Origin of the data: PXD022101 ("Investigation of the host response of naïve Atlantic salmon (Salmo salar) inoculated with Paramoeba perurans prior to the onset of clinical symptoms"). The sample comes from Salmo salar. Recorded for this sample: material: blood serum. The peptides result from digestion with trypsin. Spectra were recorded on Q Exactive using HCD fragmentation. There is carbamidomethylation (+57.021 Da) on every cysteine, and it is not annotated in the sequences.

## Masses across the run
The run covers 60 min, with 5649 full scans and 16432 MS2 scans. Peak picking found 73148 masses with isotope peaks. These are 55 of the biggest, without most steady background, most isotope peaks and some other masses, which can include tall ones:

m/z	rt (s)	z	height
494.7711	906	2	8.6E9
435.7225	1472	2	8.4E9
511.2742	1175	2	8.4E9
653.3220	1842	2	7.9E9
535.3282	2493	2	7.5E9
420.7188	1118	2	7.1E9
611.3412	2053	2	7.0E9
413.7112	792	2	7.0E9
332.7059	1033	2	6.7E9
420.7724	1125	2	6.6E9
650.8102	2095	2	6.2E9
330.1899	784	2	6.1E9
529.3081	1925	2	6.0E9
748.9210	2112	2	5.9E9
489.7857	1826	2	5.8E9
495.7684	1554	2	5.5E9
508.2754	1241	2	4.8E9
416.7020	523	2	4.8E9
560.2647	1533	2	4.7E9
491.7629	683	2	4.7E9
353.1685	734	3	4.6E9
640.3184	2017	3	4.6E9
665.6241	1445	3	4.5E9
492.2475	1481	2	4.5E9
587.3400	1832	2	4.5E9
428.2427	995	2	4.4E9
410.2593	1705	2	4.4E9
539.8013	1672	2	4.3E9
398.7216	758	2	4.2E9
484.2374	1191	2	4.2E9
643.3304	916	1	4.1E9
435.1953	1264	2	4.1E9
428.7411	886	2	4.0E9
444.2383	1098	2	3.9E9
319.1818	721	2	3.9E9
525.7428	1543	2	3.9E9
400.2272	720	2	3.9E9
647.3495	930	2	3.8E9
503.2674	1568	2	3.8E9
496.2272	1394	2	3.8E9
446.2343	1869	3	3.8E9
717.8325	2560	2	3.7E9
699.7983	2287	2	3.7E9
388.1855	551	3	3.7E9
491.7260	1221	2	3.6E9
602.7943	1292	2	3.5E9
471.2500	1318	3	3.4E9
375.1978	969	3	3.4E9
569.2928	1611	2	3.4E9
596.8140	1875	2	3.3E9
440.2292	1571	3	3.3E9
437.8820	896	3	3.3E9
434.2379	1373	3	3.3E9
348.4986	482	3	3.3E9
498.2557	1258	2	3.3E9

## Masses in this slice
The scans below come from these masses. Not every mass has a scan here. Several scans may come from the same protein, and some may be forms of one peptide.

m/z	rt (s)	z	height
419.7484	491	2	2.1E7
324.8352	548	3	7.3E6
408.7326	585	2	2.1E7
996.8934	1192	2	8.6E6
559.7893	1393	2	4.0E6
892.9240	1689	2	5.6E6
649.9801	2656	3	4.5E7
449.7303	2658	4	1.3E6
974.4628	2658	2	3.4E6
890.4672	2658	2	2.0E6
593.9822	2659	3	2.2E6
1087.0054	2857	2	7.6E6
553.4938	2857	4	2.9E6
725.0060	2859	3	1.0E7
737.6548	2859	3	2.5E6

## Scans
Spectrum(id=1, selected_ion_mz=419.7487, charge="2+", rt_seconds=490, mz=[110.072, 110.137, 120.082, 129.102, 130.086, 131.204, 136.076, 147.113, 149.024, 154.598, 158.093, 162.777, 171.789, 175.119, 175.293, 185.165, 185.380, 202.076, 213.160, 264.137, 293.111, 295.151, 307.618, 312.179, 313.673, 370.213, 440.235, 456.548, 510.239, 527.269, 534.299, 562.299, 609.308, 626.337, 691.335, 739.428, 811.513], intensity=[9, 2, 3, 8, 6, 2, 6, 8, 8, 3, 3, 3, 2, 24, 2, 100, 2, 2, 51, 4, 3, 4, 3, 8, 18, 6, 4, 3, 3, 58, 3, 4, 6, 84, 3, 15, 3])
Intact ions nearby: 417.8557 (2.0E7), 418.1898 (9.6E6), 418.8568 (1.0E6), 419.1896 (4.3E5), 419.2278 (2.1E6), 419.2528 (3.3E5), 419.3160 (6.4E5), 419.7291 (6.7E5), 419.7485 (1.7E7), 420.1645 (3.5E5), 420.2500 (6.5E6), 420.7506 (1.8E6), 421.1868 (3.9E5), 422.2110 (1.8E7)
Leading candidate: VLVSQHR - confident, 99%
Source protein: Complement C4 (LOC106573398, A0ABM3EVL7)
Marked peaks: imm H (110.072), y1-17 (158.093), y1 (175.119), a2 (185.165), b2 (213.160), y4(2+) (264.137), y2-17 (295.151), y2 (312.179), y5(2+) (313.673), y6(2+) (370.213), y3 (440.235), y4-17 (510.239), y4 (527.269), y5-17 (609.308), y5 (626.337), y6 (739.428)

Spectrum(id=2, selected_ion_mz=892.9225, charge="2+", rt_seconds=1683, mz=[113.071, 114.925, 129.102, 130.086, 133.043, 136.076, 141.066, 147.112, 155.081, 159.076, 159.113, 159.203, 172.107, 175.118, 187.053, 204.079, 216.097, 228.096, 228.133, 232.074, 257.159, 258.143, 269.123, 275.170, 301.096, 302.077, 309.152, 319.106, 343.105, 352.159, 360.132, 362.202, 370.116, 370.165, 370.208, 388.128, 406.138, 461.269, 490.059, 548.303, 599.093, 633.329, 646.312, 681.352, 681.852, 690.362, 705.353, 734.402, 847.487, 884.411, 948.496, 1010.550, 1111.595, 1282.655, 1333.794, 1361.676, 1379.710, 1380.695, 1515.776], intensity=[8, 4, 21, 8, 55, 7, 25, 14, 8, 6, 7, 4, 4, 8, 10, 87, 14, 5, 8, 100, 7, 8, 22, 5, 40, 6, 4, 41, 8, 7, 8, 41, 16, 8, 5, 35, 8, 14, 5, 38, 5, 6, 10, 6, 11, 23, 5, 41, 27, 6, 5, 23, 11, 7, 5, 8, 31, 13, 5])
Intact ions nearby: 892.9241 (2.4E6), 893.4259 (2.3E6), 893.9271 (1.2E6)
Leading candidate: CASSPGNTYLSVSVSQK - fairly confident, 90%
Source protein: Complement C4 (LOC106573398, A0ABM3EVL7)
Marked peaks: y1-18 (129.102), y1-17 (130.086), a1 (133.043), imm Y (136.076), internal-AS-18 (141.066), y1 (147.112), internal-PG (155.081), internal-AS (159.076), a2 (204.079), internal-NT (216.097), b2 (232.074), y2-18 (257.159), y2-17 (258.143), internal-PGN (269.123), y2 (275.170), b3-18 (301.096), b3 (319.106), y3 (362.202), b4-18 (388.128), b4 (406.138), y4 (461.269), y5 (548.303), y13-18(2+) (681.352), y13-17(2+) (681.852), y13(2+) (690.362), y7 (734.402), y8 (847.487), precursor-17(2+) (884.411), y9 (1010.550), y10 (1111.595), y12 (1282.655), y13 (1379.710)

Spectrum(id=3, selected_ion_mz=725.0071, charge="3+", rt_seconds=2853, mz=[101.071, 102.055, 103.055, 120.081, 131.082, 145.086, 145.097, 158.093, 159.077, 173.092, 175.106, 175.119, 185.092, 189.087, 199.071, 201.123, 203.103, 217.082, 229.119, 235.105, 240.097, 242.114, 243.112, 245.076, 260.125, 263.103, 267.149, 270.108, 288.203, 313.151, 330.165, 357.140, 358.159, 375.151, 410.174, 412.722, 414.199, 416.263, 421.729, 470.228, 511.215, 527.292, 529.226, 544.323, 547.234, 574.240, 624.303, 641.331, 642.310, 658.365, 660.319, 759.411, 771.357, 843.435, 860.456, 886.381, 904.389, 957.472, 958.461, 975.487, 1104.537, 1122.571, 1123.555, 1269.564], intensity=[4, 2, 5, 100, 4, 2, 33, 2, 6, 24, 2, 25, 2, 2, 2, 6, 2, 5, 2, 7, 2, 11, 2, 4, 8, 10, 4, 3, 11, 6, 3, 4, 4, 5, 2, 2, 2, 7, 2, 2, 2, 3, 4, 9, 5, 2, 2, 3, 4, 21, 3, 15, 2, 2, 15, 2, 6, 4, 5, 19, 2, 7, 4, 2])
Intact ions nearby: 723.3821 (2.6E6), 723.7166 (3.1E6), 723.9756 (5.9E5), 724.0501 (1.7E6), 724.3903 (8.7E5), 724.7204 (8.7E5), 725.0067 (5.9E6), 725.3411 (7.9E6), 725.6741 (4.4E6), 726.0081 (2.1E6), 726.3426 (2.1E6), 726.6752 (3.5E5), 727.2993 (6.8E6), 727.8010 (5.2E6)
Leading candidate: TASATDIEDFFDTTNQQIR - confident, 99%
Source protein: Complement C4 (LOC106573398, A0ABM3EVL7)
Marked peaks: imm Q (101.071), imm E (102.055), imm F (120.081), internal-AS-28 (131.082), a2 (145.097), y1-17 (158.093), internal-AS (159.077), b2 (173.092), y1 (175.119), internal-TT-18 (185.092), internal-TD-28 (189.087), internal-TD-18 (199.071), internal-DI-28 (201.123), internal-TT (203.103), internal-TD (217.082), internal-DI (229.119), b3-18 (242.114), internal-ED (245.076), b3 (260.125), internal-DF (263.103), y2 (288.203), b4-18 (313.151), internal-TDI (330.165), internal-DIE (358.159), internal-SATD (375.151), internal-DFF (410.174), b5-18 (414.199), y3 (416.263), y7-18(2+) (421.729), y4-17 (527.292), b6-18 (529.226), y4 (544.323), b6 (547.234), y5-17 (641.331), b7-18 (642.310), y5 (658.365), b7 (660.319), y6 (759.411), b8-18 (771.357), y7-17 (843.435), y7 (860.456), b9-18 (886.381), b9 (904.389), y8-18 (957.472), y8-17 (958.461), y8 (975.487), y9-18 (1104.537)

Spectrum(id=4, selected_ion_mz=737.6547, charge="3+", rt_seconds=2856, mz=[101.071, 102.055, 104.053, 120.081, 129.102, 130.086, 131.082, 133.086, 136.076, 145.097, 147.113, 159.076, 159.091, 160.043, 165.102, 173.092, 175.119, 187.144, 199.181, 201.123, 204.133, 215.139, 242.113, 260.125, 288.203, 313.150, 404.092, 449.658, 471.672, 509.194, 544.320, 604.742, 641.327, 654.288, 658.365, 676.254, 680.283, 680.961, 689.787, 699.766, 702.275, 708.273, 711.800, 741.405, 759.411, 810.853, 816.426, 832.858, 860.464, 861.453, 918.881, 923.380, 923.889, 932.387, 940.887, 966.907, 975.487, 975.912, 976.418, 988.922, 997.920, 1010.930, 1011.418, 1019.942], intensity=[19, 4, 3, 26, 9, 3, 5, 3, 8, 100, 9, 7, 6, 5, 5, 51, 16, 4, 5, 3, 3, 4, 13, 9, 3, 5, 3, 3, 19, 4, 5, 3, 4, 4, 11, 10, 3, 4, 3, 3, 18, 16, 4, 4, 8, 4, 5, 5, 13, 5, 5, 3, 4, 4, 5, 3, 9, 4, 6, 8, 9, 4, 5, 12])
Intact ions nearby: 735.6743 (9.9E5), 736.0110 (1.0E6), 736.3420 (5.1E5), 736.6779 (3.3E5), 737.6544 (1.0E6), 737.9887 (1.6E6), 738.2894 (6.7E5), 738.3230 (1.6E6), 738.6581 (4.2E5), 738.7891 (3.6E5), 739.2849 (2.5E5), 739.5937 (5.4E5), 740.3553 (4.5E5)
Against scan 3, this peptide measures about 37.94 Da heavier. Shared peaks include that scan's b3, y1, y2, y4, y5, y6, y7 and y8.
Leading candidate: TASATDIEDFFDTTNQQIR + a calcium ion in place of two protons (+37.947 Da) (site open) - fairly confident, 90%
Source protein: Complement C4 (LOC106573398, A0ABM3EVL7)
Marked peaks: imm Q (101.071), imm E (102.055), imm F (120.081), internal-AS-28 (131.082), a2 (145.097), internal-AS (159.076), b2 (173.092), y1 (175.119), b3-18 (242.113), b3 (260.125), y2 (288.203), b4-18 (313.150), y4 (544.320), y5 (658.365), y11(2+) (711.800), y6-18 (741.405), y6 (759.411), y13(2+) (832.858), y7 (860.464), y15-17(2+) (932.387), y8 (975.487), y16(2+) (976.418), y17-18(2+) (1010.930), y17-17(2+) (1011.418), y17(2+) (1019.942)

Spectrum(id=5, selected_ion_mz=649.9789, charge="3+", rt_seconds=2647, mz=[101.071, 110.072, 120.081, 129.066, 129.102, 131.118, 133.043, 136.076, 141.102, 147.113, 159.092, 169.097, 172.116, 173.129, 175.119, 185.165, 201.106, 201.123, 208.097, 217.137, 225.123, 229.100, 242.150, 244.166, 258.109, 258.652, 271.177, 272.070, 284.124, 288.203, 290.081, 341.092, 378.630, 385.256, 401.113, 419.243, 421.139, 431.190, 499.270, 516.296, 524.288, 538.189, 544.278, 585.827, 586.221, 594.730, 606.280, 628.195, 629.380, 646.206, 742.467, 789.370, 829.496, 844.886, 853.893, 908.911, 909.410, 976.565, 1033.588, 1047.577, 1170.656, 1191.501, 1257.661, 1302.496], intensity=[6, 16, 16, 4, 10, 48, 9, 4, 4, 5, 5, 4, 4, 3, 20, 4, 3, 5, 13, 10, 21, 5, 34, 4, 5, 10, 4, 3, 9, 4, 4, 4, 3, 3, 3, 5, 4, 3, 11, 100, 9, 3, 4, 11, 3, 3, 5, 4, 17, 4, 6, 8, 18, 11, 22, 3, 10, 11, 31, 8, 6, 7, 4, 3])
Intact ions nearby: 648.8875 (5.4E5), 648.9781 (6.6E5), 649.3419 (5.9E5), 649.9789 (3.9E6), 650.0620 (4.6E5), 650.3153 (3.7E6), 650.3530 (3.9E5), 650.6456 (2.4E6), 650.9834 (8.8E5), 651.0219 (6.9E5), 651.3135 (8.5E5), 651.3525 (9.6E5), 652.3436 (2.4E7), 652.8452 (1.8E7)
Leading candidate: LQECCSHGFSLIPMLR - confident, 99%
Source protein: Complement C4 (LOC106573398, A0ABM3EVL7)
Marked peaks: imm Q (101.071), imm H (110.072), imm F (120.081), imm C(cam) (133.043), internal-SL-28 (173.129), y1 (175.119), internal-PM-28 (201.106), internal-SL (201.123), b2-17 (225.123), internal-PM (229.100), b2 (242.150), internal-QE (258.109), y4(2+) (258.652), y2-17 (271.177), internal-EC-18 (272.070), y2 (288.203), internal-EC (290.081), y3 (419.243), y4-17 (499.270), y4 (516.296), y10(2+) (585.827), b10-18(2+) (594.730), y5 (629.380), y6 (742.467), y13(2+) (789.370), y7 (829.496), y14-18(2+) (844.886), y14(2+) (853.893), y15-18(2+) (908.911), y15-17(2+) (909.410), y8 (976.565), y9 (1033.588)

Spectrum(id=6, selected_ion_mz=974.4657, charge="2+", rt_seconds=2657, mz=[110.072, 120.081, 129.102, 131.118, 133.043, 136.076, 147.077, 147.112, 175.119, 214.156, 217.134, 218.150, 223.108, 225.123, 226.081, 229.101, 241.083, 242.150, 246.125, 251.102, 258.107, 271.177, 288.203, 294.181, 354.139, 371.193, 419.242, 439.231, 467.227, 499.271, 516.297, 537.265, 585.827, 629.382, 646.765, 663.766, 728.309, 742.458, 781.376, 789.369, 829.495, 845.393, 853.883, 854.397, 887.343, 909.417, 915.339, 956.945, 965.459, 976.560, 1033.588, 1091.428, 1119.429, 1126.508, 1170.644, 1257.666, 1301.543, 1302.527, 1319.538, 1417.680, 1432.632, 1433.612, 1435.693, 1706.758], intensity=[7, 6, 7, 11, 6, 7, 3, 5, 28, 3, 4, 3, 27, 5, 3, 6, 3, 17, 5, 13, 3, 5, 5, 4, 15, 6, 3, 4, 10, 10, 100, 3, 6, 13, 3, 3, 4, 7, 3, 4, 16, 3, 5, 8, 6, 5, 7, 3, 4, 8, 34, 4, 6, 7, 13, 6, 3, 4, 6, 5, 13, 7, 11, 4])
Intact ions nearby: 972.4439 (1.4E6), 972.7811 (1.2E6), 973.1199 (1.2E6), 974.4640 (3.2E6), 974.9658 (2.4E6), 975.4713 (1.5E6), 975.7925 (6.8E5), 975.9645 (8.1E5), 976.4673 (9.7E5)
Same neutral mass as scan 5, at another charge and at about the same time. The peaks in common include scan 5's y5, y6, y7, y8, y9, y10(2+), y13(2+) and y14(2+).
Leading candidate: LQECCSHGFSLIPMLR - confident, 99%
Source protein: Complement C4 (LOC106573398, A0ABM3EVL7)
Marked peaks: imm H (110.072), imm F (120.081), imm C(cam) (133.043), y1 (175.119), a2 (214.156), b2-17 (225.123), internal-PM (229.101), b2 (242.150), internal-QE (258.107), y2-17 (271.177), y2 (288.203), b3 (371.193), y3 (419.242), y4-17 (499.271), y4 (516.297), y10(2+) (585.827), y5 (629.382), y6 (742.458), y13(2+) (789.369), y7 (829.495), y14-17(2+) (845.393), y14(2+) (853.883), a7 (887.343), y15-17(2+) (909.417), b7 (915.339), precursor-18(2+) (965.459), y8 (976.560), y9 (1033.588), b9 (1119.429), y10 (1170.644), y11 (1257.666), b11-18 (1301.543), b11-17 (1302.527), b11 (1319.538), y12 (1417.680), b12 (1432.632), y14 (1706.758)

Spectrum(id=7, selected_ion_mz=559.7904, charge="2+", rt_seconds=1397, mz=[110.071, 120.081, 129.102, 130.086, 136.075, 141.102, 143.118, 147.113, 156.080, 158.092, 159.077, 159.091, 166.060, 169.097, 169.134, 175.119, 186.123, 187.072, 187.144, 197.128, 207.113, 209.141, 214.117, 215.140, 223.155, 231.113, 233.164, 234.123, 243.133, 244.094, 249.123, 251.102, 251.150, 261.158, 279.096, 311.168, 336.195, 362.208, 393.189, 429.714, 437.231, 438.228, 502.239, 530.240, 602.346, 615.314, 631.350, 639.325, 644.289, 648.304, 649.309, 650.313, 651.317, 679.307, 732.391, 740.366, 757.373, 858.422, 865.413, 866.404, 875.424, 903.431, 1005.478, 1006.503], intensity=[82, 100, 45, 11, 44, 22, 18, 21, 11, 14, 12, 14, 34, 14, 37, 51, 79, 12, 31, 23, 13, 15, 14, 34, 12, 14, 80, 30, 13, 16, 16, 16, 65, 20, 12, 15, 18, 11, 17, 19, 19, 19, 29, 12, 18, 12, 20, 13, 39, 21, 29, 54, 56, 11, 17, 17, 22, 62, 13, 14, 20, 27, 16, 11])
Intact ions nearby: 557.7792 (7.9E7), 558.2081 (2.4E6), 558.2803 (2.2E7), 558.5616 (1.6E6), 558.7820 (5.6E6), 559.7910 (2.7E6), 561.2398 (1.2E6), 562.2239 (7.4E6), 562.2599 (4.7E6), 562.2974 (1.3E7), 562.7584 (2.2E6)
Leading candidate: IFTLNHSMR - confident, 99%
Source protein: Complement C4 (LOC106573398, A0ABM3EVL7)
Marked peaks: imm H (110.071), imm F (120.081), y1-17 (158.092), y1 (175.119), a2 (233.164), b2 (261.158), b3 (362.208), y3 (393.189), y7(2+) (429.714), y4 (530.240), y5 (644.289), y6 (757.373), y7 (858.422), y8 (1005.478)

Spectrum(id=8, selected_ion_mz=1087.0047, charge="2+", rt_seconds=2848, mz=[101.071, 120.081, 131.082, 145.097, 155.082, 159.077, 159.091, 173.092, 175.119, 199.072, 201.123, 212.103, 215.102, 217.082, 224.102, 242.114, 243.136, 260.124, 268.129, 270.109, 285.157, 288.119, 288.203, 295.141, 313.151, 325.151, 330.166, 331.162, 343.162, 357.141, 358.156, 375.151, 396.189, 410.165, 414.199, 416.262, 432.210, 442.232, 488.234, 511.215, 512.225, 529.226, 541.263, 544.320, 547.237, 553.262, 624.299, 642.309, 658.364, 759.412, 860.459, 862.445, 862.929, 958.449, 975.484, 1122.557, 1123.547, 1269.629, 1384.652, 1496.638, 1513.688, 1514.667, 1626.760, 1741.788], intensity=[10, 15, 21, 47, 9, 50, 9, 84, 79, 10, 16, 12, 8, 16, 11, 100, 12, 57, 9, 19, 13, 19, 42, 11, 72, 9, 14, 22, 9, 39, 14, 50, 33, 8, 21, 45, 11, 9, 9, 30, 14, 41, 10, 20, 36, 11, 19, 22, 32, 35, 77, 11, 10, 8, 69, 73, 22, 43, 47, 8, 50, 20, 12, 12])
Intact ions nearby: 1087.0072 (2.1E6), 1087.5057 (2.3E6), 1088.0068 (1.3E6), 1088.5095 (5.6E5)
The same neutral mass as scan 3, at another charge and at about the same time. The peaks in common include that scan's y1, y2, y3, y4, y5, y6, y7 and y8.
Leading candidate: TASATDIEDFFDTTNQQIR - confident, 99%
Source protein: Complement C4 (LOC106573398, A0ABM3EVL7)
Marked peaks: imm Q (101.071), imm F (120.081), internal-AS-28 (131.082), a2 (145.097), b2-18 (155.082), internal-AS (159.077), b2 (173.092), y1 (175.119), internal-TD-18 (199.072), internal-TD (217.082), b3-18 (242.114), internal-IE (243.136), b3 (260.124), internal-ATD-18 (270.109), internal-ATD (288.119), y2 (288.203), b4-18 (313.151), internal-TDI (330.166), b4 (331.162), internal-SATD (375.151), b5-18 (414.199), y3 (416.262), b5 (432.210), b6-18 (529.226), y4 (544.320), b6 (547.237), b7-18 (642.309), y5 (658.364), y6 (759.412), y7 (860.459), y8 (975.484), y9 (1122.557), y10 (1269.629), y11 (1384.652), y12 (1513.688)

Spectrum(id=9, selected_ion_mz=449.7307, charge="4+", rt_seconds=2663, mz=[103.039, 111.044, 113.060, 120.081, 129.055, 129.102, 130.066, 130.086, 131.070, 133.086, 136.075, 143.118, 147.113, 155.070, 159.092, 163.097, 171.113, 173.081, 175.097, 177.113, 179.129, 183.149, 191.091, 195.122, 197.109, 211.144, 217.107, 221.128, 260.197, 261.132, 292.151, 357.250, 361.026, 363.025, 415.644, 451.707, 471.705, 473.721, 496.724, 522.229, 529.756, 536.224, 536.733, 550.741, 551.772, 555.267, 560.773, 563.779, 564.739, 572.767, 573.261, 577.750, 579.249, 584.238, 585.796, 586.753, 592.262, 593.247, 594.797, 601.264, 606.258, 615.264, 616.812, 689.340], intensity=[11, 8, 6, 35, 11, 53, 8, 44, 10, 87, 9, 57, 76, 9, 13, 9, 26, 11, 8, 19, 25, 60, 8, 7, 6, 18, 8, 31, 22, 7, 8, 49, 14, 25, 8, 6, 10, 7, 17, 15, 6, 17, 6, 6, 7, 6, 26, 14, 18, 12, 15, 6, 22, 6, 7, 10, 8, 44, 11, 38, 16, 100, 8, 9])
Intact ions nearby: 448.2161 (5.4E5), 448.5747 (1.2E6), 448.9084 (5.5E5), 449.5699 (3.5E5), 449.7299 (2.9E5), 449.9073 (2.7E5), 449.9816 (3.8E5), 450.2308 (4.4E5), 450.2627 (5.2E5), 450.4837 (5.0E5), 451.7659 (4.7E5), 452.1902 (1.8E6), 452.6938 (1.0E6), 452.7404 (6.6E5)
Leading candidate: AVTFSAVPMETGPIPIK, carrying a calcium ion in place of two protons (+37.947 Da) at an undetermined site - tentative, 40%
Source protein: Complement C4 (LOC106573398, A0ABM3EVL7), if the peptide is right
Marked peaks: imm F (120.081), y1-18 (129.102), y1-17 (130.086), a2 (143.118), y1 (147.113), b2 (171.113), y3(2+) (179.129), y2 (260.197), y3 (357.250), y10-18(2+) (551.772), y10(2+) (560.773), y13(2+) (689.340)

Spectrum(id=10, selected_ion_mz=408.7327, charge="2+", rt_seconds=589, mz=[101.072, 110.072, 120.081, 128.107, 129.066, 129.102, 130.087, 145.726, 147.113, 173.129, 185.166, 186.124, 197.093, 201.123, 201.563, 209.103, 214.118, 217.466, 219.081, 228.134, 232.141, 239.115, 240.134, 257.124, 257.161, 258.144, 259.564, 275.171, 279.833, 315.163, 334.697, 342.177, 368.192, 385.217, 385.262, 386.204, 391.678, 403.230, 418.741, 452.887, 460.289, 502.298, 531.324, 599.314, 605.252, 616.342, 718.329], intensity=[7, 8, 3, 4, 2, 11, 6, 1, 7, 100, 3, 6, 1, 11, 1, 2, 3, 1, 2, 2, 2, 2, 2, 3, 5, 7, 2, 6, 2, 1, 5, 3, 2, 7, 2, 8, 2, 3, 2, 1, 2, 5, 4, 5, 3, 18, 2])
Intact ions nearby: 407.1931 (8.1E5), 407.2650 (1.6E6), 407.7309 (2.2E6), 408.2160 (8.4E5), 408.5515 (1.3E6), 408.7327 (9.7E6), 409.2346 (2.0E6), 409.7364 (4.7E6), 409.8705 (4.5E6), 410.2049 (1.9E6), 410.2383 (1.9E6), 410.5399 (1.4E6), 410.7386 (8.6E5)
Leading candidate: SLNVQQK - confident, 99%
Source protein: Complement C4 (LOC106573398, A0ABM3EVL7)
Marked peaks: imm Q (101.072), y1-18 (129.102), y1-17 (130.087), y1 (147.113), a2 (173.129), internal-NV-28 (186.124), b2 (201.123), internal-NV (214.118), internal-LN (228.134), internal-QQ (257.124), y2-18 (257.161), y2-17 (258.144), y2 (275.171), b3 (315.163), internal-NVQ (342.177), y3-18 (385.217), y3-17 (386.204), y3 (403.230), y4 (502.298), y5-17 (599.314), y5 (616.342)

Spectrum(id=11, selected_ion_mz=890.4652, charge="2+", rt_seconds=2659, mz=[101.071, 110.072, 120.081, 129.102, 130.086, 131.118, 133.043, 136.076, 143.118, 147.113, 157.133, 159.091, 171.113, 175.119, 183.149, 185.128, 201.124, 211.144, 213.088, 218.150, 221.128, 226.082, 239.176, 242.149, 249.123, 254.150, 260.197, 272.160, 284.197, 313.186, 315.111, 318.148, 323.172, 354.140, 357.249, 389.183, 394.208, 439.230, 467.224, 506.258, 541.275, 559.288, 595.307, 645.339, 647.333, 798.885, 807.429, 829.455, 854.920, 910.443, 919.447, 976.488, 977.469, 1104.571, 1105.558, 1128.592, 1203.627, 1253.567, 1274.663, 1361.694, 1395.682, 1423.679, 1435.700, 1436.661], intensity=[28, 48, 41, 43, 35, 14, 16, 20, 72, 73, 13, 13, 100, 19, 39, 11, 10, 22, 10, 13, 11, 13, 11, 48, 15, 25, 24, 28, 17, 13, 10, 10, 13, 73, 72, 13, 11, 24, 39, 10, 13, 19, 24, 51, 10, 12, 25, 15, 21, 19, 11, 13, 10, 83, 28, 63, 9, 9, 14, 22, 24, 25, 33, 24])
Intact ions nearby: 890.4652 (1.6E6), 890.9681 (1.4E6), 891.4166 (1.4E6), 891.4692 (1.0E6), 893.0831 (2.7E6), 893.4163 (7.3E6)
Leading candidate: AVTFSAVPMETGPIPIK and a sodium ion in place of a proton (+21.982 Da), position not fixed by the fragments - fairly confident, 90%
Source protein: Complement C4 (LOC106573398, A0ABM3EVL7)
Marked peaks: imm F (120.081), y1-18 (129.102), y1-17 (130.086), a2 (143.118), y1 (147.113), b2 (171.113), b3-18 (254.150), y2 (260.197), b3 (272.160), y3 (357.249), b5 (506.258), b6-18 (559.288), y10 (1104.571), y11 (1203.627), y12 (1274.663), y13 (1361.694), b14 (1423.679)

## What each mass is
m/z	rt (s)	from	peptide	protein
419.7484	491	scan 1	VLVSQHR	Complement C4 (A0ABM3EVL7)
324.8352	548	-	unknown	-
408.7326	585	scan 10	SLNVQQK	Complement C4 (A0ABM3EVL7)
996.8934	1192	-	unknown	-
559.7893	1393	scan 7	IFTLNHSMR	Complement C4 (A0ABM3EVL7)
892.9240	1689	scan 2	CASSPGNTYLSVSVSQK	Complement C4 (A0ABM3EVL7)
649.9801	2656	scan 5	LQECCSHGFSLIPMLR	Complement C4 (A0ABM3EVL7)
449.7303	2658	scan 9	AVTFSAVPMETGPIPIK with a calcium ion in place of two protons (+37.947 Da); the site is not settled (only a guess)	Complement C4 (A0ABM3EVL7), if the peptide is right
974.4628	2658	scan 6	LQECCSHGFSLIPMLR	Complement C4 (A0ABM3EVL7)
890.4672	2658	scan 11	AVTFSAVPMETGPIPIK plus a sodium ion in place of a proton (+21.982 Da), site not determined	Complement C4 (A0ABM3EVL7)
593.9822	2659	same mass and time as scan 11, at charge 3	AVTFSAVPMETGPIPIK + a sodium ion in place of a proton (+21.982 Da) (site open)	Complement C4 (A0ABM3EVL7)
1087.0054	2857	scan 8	TASATDIEDFFDTTNQQIR	Complement C4 (A0ABM3EVL7)
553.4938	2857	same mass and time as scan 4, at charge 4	TASATDIEDFFDTTNQQIR plus a calcium ion in place of two protons (+37.947 Da), site not determined	Complement C4 (A0ABM3EVL7)
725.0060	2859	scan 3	TASATDIEDFFDTTNQQIR	Complement C4 (A0ABM3EVL7)
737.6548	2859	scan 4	TASATDIEDFFDTTNQQIR with a calcium ion in place of two protons (+37.947 Da) (unlocalised)	Complement C4 (A0ABM3EVL7)

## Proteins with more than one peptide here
- Scans 1, 2, 3, 4, 5, 6, 7, 8, 10 and 11: 7 peptides of Complement C4 (LOC106573398, A0ABM3EVL7). These scans cover residues 118-124, 146-154, 448-464, 660-666, 679-694, 742-760 and 883-899 of its 1724 residues. Scan 9 may belong here too.